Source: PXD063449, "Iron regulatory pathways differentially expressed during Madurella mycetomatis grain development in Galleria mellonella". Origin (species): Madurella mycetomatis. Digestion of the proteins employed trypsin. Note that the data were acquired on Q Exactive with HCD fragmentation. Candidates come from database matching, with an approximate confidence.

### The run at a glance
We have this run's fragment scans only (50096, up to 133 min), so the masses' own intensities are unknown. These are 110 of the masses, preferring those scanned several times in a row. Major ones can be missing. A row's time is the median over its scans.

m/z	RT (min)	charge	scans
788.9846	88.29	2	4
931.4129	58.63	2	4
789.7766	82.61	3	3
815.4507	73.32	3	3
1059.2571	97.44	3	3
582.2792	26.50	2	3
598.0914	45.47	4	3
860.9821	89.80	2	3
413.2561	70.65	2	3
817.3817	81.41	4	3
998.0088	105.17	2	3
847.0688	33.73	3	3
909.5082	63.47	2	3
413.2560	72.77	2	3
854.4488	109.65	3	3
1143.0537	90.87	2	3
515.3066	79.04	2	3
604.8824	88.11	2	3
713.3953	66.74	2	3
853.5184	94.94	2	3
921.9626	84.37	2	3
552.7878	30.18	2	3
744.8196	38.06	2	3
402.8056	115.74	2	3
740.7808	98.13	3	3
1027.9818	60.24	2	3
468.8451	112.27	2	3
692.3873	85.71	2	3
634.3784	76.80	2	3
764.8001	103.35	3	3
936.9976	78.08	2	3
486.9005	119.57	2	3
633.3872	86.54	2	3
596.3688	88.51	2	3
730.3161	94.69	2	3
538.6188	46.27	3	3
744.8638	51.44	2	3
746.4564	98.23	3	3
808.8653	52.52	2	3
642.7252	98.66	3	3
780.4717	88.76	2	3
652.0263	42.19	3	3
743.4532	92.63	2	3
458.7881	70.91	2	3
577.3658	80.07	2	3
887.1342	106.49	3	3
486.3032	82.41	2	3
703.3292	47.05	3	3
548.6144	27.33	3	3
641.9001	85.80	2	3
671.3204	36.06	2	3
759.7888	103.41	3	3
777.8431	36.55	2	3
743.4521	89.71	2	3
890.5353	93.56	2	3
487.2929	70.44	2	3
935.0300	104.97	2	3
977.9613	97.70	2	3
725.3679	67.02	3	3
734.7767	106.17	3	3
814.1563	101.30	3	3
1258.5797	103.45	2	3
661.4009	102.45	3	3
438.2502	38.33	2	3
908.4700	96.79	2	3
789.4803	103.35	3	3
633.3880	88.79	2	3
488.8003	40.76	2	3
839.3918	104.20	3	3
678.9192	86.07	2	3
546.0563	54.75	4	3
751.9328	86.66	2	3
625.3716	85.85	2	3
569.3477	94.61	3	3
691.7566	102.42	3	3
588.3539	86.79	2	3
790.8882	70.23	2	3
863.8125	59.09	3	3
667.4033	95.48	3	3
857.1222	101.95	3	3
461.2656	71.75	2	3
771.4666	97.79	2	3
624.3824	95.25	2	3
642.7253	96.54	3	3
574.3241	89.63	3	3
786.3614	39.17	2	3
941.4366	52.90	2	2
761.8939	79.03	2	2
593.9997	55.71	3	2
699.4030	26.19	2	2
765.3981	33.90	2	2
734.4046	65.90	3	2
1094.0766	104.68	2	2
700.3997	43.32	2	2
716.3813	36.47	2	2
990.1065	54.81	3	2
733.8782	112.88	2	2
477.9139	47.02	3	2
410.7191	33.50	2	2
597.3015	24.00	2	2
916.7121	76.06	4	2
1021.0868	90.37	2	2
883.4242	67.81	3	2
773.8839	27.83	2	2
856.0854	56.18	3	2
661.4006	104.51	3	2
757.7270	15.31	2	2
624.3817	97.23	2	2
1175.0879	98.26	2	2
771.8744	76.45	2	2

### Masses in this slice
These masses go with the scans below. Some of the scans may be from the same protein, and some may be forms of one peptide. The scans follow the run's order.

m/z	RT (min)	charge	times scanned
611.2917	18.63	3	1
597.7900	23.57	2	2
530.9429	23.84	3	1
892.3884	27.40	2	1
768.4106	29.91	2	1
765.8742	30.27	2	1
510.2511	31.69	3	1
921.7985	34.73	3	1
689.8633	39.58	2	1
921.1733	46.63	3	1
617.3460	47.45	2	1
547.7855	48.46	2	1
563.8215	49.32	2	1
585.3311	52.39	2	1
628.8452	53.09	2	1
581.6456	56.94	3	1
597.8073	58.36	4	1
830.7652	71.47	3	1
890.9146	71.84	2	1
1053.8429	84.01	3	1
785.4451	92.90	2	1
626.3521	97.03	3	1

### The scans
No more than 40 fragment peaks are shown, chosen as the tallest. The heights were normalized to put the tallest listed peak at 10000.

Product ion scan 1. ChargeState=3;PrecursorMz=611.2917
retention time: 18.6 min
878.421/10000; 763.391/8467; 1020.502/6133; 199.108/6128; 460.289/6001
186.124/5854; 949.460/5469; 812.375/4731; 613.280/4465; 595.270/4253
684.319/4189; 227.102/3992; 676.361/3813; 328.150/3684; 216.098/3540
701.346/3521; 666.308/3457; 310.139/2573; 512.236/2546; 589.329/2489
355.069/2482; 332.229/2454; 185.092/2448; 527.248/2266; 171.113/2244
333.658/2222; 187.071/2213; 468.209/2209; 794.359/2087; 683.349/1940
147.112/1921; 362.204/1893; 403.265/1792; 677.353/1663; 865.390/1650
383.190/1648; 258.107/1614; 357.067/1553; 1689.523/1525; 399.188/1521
Proposed sequence: TPSPETAQAADSSEGAGKK (highly likely, 85%); alternatively PTSPETAQAADSSEGAGKK (less likely, 15%)
The peaks leave doubt about the order of one residue pair.
Protein: Dolichyl-diphosphooligosaccharide--protein glycosyltransferase subunit STT3 (MMYC01_200533, A0A175WJ91)
Labelled peaks under the best match:
147.112 y1
171.113 a2
185.092 int(PS)
186.124 int(GK)
187.071 int(AD)
199.108 b2
227.102 int(PE)
258.107 int(AAD)
310.139 int(PET-H2O)
328.150 int(PET)
332.229 y3
383.190 b4
399.188 int(PETA)
403.265 y4
460.289 y5
512.236 b5
527.248 int(PETAQ)
589.329 y6
595.270 b6-H2O
613.280 b6
666.308 b7-H2O
676.361 y7
684.319 b7
763.391 y8
794.359 b8-H2O
812.375 b8
878.421 y9
949.460 y10
1020.502 y11

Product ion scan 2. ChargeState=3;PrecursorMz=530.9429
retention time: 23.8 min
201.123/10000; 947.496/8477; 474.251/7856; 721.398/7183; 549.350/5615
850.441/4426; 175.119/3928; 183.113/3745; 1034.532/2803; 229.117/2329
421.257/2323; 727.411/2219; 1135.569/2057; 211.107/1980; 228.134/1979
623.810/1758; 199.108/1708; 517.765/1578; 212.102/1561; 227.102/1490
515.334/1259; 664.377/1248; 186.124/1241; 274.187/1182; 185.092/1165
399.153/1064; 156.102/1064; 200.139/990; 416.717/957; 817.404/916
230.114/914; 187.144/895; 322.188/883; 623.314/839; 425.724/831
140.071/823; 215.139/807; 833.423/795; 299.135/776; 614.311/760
Proposed sequence: EVVQTSPEGDKFVR (almost certain, 99%)
Protein: U6 snRNA-associated Sm-like protein LSm4 (MMYC01_203671, A0A175W8A9)
Labelled peaks:
175.119 y1
185.092 int(SP)
199.108 int(PE-CO)
200.139 int(VQ-CO)
201.123 a2
211.107 b2-H2O
212.102 int(QT-H2O)
227.102 int(PE)
228.134 int(VQ)
229.117 b2
230.114 int(QT)
274.187 y2
399.153 int(PEGD)
416.717 y7-H2O++
421.257 y3
425.724 y7++
474.251 y8++
517.765 y9++
549.350 y4
623.314 y11-H2O++
623.810 y11-NH3++
664.377 y5
721.398 y6
833.423 y7-NH3
850.441 y7
947.496 y8
1034.532 y9
1135.569 y10

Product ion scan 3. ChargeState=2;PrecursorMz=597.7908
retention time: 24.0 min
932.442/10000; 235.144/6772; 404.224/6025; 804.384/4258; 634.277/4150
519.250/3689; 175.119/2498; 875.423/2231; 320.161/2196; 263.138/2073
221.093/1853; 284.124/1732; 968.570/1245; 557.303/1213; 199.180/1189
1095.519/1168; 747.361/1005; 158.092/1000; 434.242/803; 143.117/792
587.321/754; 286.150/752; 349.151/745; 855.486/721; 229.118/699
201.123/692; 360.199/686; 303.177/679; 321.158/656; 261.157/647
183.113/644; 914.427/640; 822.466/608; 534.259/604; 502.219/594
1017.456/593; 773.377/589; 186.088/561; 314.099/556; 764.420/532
Proposed sequence: VYGAGIDDTAGR (almost certain, 99%)
Protein: Glucan 1,3-beta-glucosidase (MMYC01_205180, A0A175WBL8)
Labelled peaks:
158.092 y1-NH3
175.119 y1
186.088 int(GAG)
201.123 int(ID-CO)
221.093 int(YG)
229.118 int(ID)
235.144 a2
263.138 b2
286.150 y3-NH3
303.177 y3
320.161 b3
349.151 int(YGAG)
404.224 y4
502.219 y5-NH3
519.250 y5
634.277 y6
747.361 y7
804.384 y8
875.423 y9
914.427 y10-H2O
932.442 y10

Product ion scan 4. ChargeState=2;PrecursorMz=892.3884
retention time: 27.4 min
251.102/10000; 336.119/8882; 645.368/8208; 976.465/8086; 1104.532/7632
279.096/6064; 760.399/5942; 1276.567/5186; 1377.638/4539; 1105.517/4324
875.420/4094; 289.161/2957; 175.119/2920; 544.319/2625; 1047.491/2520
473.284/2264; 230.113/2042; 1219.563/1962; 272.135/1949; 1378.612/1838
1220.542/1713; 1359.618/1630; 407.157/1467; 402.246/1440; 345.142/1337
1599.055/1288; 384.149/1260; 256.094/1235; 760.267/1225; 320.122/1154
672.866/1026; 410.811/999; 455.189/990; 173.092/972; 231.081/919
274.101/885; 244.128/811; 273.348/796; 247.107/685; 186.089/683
Proposed sequence: DYGATGDGATDDTAAINR (almost certain, 99%)
Protein: Glucan 1,3-beta-glucosidase (MMYC01_205180, A0A175WBL8)
Labelled peaks:
173.092 int(AT)
175.119 y1
230.113 int(GAT)
244.128 int(TAA)
251.102 a2
256.094 int(TGD-H2O)
272.135 y2-NH3
274.101 int(TGD)
279.096 b2
289.161 y2
336.119 b3
345.142 int(ATGD)
402.246 y3
407.157 b4
473.284 y4
544.319 y5
645.368 y6
760.399 y7
875.420 y8
976.465 y9
1047.491 y10
1104.532 y11
1219.563 y12
1276.567 y13
1359.618 y14-H2O
1377.638 y14

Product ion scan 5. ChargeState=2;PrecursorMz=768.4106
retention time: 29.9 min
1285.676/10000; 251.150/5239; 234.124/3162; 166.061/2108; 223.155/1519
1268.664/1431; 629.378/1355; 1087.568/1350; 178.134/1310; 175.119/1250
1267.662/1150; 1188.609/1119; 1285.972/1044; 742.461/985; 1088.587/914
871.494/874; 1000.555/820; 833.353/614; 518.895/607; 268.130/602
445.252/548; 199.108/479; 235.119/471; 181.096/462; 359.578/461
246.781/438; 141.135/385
Proposed sequence: LHAHSAKSVADMLR (about even, 40%)
Protein: DNA repair protein REV1 (MMYC01_208078, A0A175VYV6), if the peptide is right
Labelled peaks:
175.119 y1
223.155 a2
251.150 b2
1267.662 y12-H2O
1268.664 y12-NH3
1285.676 y12

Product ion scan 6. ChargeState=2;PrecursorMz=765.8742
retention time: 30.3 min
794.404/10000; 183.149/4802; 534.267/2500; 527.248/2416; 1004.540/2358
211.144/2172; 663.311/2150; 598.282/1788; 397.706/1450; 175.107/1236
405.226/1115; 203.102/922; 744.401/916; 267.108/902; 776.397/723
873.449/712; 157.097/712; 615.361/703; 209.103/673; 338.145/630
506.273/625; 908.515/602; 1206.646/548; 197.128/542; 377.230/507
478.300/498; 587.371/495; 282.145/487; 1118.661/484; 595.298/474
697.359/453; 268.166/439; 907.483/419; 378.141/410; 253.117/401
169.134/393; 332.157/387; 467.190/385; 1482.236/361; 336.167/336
Proposed sequence: unknown

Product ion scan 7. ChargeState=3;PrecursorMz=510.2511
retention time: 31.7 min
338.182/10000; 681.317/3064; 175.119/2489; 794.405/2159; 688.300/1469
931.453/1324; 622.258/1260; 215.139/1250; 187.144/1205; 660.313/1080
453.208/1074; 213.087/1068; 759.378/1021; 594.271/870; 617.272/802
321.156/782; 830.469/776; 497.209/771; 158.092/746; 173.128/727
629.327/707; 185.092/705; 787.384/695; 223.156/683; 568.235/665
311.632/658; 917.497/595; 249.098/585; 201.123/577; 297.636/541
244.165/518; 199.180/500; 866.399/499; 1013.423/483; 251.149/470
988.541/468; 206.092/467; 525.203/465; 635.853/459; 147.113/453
Proposed sequence: LPDGSQHIIDDYR (almost certain, 99%)
Protein: Dolichyl-diphosphooligosaccharide--protein glycosyltransferase subunit STT3 (MMYC01_200533, A0A175WJ91)
Labelled peaks:
158.092 y1-NH3
175.119 y1
185.092 int(PD-CO)
213.087 int(PD)
223.156 int(HI-CO)
251.149 int(HI)
321.156 y2-NH3
338.182 y2
453.208 y3
568.235 y4
622.258 int(PDGSQH)
681.317 y5
794.405 y6
931.453 y7

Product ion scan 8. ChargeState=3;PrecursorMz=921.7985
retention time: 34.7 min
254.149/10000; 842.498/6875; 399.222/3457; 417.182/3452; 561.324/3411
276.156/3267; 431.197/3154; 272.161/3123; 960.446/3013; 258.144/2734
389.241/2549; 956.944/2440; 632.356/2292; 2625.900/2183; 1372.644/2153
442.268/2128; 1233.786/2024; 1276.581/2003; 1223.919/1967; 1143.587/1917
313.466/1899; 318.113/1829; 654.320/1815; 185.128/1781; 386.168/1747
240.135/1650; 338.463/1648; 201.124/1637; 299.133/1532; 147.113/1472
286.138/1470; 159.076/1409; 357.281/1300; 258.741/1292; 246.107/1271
Proposed sequence: ASLASSQTLHQQHTGAGEDPLATALEK at M+2 (highly likely, 90%)
Protein: U6 snRNA-associated Sm-like protein LSm4 (MMYC01_203671, A0A175W8A9)
Labelled peaks:
147.113 y1
159.076 b2
185.128 int(LA)
201.124 int(SL)
246.107 int(ASS)
254.149 b3-H2O
258.144 y2-H2O
272.161 b3
276.156 y2
389.241 y3
442.268 y4-H2O
561.324 y5
632.356 y6
842.498 y8
960.446 b19++
1143.587 y11

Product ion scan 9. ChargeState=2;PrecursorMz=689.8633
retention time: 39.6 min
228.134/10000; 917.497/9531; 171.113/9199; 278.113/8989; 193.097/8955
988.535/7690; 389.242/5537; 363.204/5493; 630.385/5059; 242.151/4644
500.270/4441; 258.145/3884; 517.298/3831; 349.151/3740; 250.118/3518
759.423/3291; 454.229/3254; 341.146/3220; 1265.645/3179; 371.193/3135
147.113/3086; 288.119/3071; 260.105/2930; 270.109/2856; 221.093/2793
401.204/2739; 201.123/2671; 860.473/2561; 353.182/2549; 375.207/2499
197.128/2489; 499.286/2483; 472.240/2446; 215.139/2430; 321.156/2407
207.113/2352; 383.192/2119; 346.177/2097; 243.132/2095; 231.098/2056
Proposed sequence: IGGYAGTELQLEK (almost certain, 99%)
Protein: Glucan 1,3-beta-glucosidase (MMYC01_205180, A0A175WBL8)
Labelled peaks:
147.113 y1
171.113 b2
193.097 int(GY-CO)
215.139 int(EL-CO)
221.093 int(GY)
228.134 b3
231.098 int(TE)
242.151 int(LQ)
243.132 int(EL)
258.145 y2-H2O
270.109 int(GTE-H2O)
278.113 int(GGY)
288.119 int(GTE)
349.151 int(GGYA)
353.182 int(ELQ-H2O)
371.193 int(ELQ)
389.242 y3
401.204 int(GTEL)
472.240 int(TELQ)
499.286 y4-H2O
500.270 y4-NH3
517.298 y4
630.385 y5
759.423 y6
860.473 y7
917.497 y8
988.535 y9
1265.645 y12

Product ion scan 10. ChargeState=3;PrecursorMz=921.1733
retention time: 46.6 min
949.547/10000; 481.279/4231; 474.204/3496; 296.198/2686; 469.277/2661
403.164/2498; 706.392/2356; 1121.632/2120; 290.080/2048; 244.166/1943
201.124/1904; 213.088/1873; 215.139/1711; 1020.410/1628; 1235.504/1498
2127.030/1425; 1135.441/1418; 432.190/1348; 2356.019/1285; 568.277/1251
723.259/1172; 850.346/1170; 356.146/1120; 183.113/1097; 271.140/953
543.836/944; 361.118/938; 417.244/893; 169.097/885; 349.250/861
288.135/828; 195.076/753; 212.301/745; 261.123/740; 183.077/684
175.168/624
Proposed sequence: VTLLSNATSPAEAQAALTAPPSAKPQPK at M+2 (about even, 60%)
Protein: U6 snRNA-associated Sm-like protein LSm4 (MMYC01_203671, A0A175W8A9), if the peptide is right
Labelled peaks:
183.113 b2-H2O
201.124 b2
244.166 y2
271.140 int(AQA)
296.198 b3-H2O
469.277 y4
481.279 int(PPSAK)
568.277 int(PAEAQA)
949.547 y9
1121.632 y11

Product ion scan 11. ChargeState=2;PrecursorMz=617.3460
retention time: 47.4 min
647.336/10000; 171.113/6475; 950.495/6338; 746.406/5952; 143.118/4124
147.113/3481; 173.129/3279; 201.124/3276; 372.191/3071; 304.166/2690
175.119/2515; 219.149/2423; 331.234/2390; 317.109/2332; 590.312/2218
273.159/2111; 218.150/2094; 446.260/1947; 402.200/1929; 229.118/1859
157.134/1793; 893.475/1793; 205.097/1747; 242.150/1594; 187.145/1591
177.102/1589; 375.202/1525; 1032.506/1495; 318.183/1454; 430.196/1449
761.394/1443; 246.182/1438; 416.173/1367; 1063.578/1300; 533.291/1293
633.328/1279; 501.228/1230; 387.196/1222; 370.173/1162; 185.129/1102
Proposed sequence: QLVEYLIAER (highly likely, 85%)
Protein: U6 snRNA-associated Sm-like protein LSm4 (MMYC01_203671, A0A175W8A9)
Labelled peaks:
175.119 y1
242.150 b2
304.166 y2
375.202 y3
633.328 b5
746.406 b6
893.475 y7

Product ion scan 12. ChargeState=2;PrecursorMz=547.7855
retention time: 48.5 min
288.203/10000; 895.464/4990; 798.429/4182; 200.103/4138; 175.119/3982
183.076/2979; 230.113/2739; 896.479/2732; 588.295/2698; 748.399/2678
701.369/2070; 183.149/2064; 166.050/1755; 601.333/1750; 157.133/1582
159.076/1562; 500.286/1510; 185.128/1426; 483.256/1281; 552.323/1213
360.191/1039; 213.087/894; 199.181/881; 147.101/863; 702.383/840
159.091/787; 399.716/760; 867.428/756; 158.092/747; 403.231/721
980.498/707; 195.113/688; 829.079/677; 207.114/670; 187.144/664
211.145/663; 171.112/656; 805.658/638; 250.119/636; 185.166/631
Proposed sequence: AQFFTPDLR (almost certain, 99%)
Protein: GYF domain-containing protein mpd2 (MMYC01_201709, A0A175WFF1)
Labelled peaks:
158.092 y1-NH3
175.119 y1
183.076 b2-NH3
200.103 b2
213.087 int(PD)
288.203 y2
403.231 y3
483.256 y4-NH3
500.286 y4
601.333 y5
748.399 y6
895.464 y7

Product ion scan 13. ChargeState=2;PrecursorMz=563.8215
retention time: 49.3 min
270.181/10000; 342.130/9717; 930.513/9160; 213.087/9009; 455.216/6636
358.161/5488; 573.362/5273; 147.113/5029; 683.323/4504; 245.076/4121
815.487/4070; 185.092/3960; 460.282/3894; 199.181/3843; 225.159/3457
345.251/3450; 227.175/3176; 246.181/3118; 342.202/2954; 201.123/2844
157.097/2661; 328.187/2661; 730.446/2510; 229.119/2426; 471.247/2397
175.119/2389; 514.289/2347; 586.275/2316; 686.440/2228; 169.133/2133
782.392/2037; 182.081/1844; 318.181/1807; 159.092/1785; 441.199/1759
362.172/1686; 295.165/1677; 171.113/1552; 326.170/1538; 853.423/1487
Proposed sequence: VPDEIIDVVK (almost certain, 99%)
Protein: U6 snRNA-associated Sm-like protein LSm4 (MMYC01_203671, A0A175W8A9)
Labelled peaks:
147.113 y1
169.133 a2
246.181 y2
328.187 int(IDV)
342.130 int(PDE)
342.202 int(IID)
345.251 y3
358.161 int(DEI)
441.199 b4
455.216 int(PDEI)
460.282 y4
471.247 int(DEII)
514.289 y9++
573.362 y5
683.323 int(PDEIID)
686.440 y6
782.392 b7
815.487 y7
930.513 y8

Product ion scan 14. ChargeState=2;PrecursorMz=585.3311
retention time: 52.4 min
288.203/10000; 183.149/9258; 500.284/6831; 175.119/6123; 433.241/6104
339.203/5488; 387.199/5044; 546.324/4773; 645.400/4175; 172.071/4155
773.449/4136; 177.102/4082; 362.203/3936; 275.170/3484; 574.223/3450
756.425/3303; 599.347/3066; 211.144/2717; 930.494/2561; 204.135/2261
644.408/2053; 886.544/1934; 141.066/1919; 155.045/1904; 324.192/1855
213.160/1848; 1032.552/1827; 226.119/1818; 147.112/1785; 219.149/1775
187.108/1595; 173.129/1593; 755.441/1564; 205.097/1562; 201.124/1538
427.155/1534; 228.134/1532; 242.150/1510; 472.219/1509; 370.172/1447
Proposed sequence: ADPLQVIASAGK (almost certain, 99%)
Protein: Dolichyl-diphosphooligosaccharide--protein glycosyltransferase subunit STT3 (MMYC01_200533, A0A175WJ91)
Labelled peaks:
147.112 y1
187.108 y2-NH3
204.135 y2
275.170 y3
339.203 int(PLQ)
362.203 y4
433.241 y5
546.324 y6
645.400 y7
755.441 y8-H2O
756.425 y8-NH3
773.449 y8
886.544 y9

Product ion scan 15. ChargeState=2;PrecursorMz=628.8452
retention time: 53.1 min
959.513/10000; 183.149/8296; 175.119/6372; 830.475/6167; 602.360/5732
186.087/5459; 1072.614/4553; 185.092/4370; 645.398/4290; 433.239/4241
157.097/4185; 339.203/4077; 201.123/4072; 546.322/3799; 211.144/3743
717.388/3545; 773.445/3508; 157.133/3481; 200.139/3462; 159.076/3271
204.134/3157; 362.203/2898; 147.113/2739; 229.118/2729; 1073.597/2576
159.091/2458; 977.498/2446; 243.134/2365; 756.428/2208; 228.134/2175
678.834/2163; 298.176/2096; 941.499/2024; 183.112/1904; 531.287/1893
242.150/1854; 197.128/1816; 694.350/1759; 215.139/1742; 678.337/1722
Against scan 14, this peptide measures about 87.03 Da heavier. The peaks in common include scan 14's y1, y2, y4, y5, y6, y7 and y8.
Proposed sequence: SADPLQVIASAGK (almost certain, 99%)
Protein: Dolichyl-diphosphooligosaccharide--protein glycosyltransferase subunit STT3 (MMYC01_200533, A0A175WJ91)
Labelled peaks:
147.113 y1
159.076 b2
204.134 y2
339.203 int(PLQ)
362.203 y4
433.239 y5
546.322 y6
645.398 y7
756.428 y8-NH3
773.445 y8

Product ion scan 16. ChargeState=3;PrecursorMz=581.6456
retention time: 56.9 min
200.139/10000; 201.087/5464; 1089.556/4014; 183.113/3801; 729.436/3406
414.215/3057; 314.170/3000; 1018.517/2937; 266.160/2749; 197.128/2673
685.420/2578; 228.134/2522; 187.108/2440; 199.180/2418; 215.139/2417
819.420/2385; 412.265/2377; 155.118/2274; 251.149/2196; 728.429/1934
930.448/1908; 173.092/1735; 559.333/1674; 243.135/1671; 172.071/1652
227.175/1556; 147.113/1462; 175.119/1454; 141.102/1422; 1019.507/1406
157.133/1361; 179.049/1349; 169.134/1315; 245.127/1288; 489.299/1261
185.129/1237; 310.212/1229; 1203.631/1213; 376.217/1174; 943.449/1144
Proposed sequence: NLAELIAAQMEFHKK (almost certain, 99%)
Protein: U6 snRNA-associated Sm-like protein LSm4 (MMYC01_203671, A0A175W8A9)
Labelled peaks:
147.113 y1
200.139 a2
228.134 b2
314.170 int(LAE)
412.265 y3
559.333 y4
819.420 y6
930.448 y7-NH3
1018.517 y8
1089.556 y9

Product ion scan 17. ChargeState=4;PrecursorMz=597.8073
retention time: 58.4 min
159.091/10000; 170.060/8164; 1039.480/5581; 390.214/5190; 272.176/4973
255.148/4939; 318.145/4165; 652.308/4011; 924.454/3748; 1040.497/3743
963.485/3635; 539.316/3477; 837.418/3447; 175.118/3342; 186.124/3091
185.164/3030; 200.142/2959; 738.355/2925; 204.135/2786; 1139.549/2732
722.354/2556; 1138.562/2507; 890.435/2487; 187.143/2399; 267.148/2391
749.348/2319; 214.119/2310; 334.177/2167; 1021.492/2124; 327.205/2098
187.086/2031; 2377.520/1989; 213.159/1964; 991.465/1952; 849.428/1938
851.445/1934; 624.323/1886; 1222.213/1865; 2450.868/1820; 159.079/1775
Proposed sequence: none found

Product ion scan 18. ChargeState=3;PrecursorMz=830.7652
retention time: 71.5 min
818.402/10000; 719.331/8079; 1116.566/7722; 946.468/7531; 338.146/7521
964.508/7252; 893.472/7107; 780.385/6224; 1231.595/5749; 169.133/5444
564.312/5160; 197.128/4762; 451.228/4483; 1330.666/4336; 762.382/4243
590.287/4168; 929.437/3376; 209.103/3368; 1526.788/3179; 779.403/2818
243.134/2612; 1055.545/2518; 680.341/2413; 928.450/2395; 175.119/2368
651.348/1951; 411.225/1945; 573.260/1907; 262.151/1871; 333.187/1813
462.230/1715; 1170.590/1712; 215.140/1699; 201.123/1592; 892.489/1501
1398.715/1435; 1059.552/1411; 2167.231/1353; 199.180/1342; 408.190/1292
Proposed sequence: AHEILSELAPVVDGLQVEQEASR (almost certain, 99%)
Protein: U6 snRNA-associated Sm-like protein LSm4 (MMYC01_203671, A0A175W8A9)
Labelled peaks:
169.133 int(PV-CO)
175.119 y1
197.128 int(PV)
201.123 int(LS)
209.103 b2
215.140 int(EI-CO)
243.134 int(EI)
262.151 y2
333.187 y3
338.146 b3
411.225 int(ELAP)
451.228 b4
462.230 y4
564.312 b5
573.260 y5-NH3
590.287 y5
651.348 b6
719.331 y6
762.382 b7-H2O
780.385 b7
818.402 y7
893.472 b8
928.450 y8-H2O
929.437 y8-NH3
946.468 y8
964.508 b9
1059.552 y9
1116.566 y10
1231.595 y11
1330.666 y12
1526.788 y14

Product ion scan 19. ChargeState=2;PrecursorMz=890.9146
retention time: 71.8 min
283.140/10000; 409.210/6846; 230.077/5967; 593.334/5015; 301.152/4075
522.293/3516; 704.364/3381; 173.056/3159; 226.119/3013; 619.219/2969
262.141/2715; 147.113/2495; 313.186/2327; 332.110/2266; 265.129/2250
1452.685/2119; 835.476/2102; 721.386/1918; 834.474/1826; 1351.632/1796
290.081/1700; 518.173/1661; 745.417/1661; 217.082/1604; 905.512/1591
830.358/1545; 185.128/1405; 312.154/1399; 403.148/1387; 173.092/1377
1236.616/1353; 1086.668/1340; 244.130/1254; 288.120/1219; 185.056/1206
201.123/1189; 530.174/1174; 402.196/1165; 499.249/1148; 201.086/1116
Proposed sequence: GDGVTDDTDAIQAIFDK (almost certain, 99%)
Protein: Glucan 1,3-beta-glucosidase (MMYC01_205180, A0A175WBL8)
Labelled peaks:
147.113 y1
173.056 b2
185.128 int(AI)
201.123 int(VT)
217.082 int(TD)
230.077 b3
244.130 y2-H2O
262.141 y2
288.120 int(TDA)
313.186 int(AIQ)
332.110 int(TDD)
403.148 int(DTDA)
409.210 y3
522.293 y4
593.334 y5
704.364 y6-NH3
721.386 y6
834.474 y7
905.512 y8
1236.616 y11
1351.632 y12
1452.685 y13

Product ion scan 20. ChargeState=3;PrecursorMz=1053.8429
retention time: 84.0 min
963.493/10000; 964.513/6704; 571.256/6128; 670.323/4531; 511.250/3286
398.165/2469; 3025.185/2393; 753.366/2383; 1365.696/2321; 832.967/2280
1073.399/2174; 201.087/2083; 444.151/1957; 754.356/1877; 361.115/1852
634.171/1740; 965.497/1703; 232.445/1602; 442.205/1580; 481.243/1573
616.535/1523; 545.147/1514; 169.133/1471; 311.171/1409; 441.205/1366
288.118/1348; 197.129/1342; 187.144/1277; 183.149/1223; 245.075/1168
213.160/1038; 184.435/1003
Proposed sequence: unassigned

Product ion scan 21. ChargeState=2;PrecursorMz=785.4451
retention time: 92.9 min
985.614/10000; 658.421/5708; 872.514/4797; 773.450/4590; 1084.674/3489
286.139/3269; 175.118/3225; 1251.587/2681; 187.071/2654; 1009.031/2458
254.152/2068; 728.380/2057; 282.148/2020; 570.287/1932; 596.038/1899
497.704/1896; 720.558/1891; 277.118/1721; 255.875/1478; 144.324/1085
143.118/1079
Proposed sequence: EGIDAVIVDSVLAIR (almost certain, 99%)
Protein: Glycerophosphodiester phosphodiesterase GDE1 (MMYC01_200743, A0A175WI66)
Labelled peaks:
175.118 y1
187.071 b2
282.148 b3-H2O
286.139 int(GID)
658.421 y6
773.450 y7
872.514 y8
985.614 y9
1084.674 y10

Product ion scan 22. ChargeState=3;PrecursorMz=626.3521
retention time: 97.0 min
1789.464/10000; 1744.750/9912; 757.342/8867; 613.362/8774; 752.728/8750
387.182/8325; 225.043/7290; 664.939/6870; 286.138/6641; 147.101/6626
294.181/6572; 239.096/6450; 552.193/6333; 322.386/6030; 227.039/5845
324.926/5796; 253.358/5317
Proposed sequence: ITGEVLPLILAGGDSFFK (about even, 60%)
Protein: Glucan 1,3-beta-glucosidase (MMYC01_205180, A0A175WBL8), if the peptide is right
Labelled peaks:
294.181 y2
613.362 b6
757.342 y7

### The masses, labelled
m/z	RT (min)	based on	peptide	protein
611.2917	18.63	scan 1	TPSPETAQAADSSEGAGKK	Dolichyl-diphosphooligosaccharide--protein glycosyltransferase subunit STT3 (A0A175WJ91)
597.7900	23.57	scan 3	VYGAGIDDTAGR	Glucan 1,3-beta-glucosidase (A0A175WBL8)
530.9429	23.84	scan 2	EVVQTSPEGDKFVR	U6 snRNA-associated Sm-like protein LSm4 (A0A175W8A9)
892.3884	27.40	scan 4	DYGATGDGATDDTAAINR	Glucan 1,3-beta-glucosidase (A0A175WBL8)
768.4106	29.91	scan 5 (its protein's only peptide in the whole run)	LHAHSAKSVADMLR (only a guess)	DNA repair protein REV1 (A0A175VYV6), if the peptide is right (rests on one peptide)
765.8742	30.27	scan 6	no label	-
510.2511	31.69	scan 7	LPDGSQHIIDDYR	Dolichyl-diphosphooligosaccharide--protein glycosyltransferase subunit STT3 (A0A175WJ91)
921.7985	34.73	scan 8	ASLASSQTLHQQHTGAGEDPLATALEK at M+2	U6 snRNA-associated Sm-like protein LSm4 (A0A175W8A9)
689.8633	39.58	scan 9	IGGYAGTELQLEK	Glucan 1,3-beta-glucosidase (A0A175WBL8)
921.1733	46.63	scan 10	VTLLSNATSPAEAQAALTAPPSAKPQPK at M+2 (uncertain)	U6 snRNA-associated Sm-like protein LSm4 (A0A175W8A9), if the peptide is right
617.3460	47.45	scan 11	QLVEYLIAER	U6 snRNA-associated Sm-like protein LSm4 (A0A175W8A9)
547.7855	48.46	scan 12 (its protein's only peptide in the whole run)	AQFFTPDLR	GYF domain-containing protein mpd2 (A0A175WFF1) (rests on one peptide)
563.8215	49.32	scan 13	VPDEIIDVVK	U6 snRNA-associated Sm-like protein LSm4 (A0A175W8A9)
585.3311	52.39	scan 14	ADPLQVIASAGK	Dolichyl-diphosphooligosaccharide--protein glycosyltransferase subunit STT3 (A0A175WJ91)
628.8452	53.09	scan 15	SADPLQVIASAGK	Dolichyl-diphosphooligosaccharide--protein glycosyltransferase subunit STT3 (A0A175WJ91)
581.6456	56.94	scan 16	NLAELIAAQMEFHKK	U6 snRNA-associated Sm-like protein LSm4 (A0A175W8A9)
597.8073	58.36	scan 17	no label	-
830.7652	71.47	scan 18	AHEILSELAPVVDGLQVEQEASR	U6 snRNA-associated Sm-like protein LSm4 (A0A175W8A9)
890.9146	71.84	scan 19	GDGVTDDTDAIQAIFDK	Glucan 1,3-beta-glucosidase (A0A175WBL8)
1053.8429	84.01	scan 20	no label	-
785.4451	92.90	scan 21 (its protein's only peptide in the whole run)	EGIDAVIVDSVLAIR	Glycerophosphodiester phosphodiesterase GDE1 (A0A175WI66) (rests on one peptide)
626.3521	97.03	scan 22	ITGEVLPLILAGGDSFFK (uncertain)	Glucan 1,3-beta-glucosidase (A0A175WBL8), if the peptide is right

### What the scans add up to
- Scans 1, 7, 14 and 15: 4 peptides of Dolichyl-diphosphooligosaccharide--protein glycosyltransferase subunit STT3 (MMYC01_200533, A0A175WJ91). These scans cover residues 2-14, 439-457 and 515-527 of its 748 residues.
- Scans 2, 8, 11, 13, 16 and 18: 6 peptides of U6 snRNA-associated Sm-like protein LSm4 (MMYC01_203671, A0A175W8A9). These scans cover residues 132-158, 277-314, 372-385, 401-410 and 638-647 of its 1020 residues. Scan 10 may belong here too.
- Scans 3, 4, 9 and 19: 4 peptides of Glucan 1,3-beta-glucosidase (MMYC01_205180, A0A175WBL8). These scans cover residues 61-78, 361-372, 421-437 and 542-554 of its 782 residues. Scan 22 may belong here too.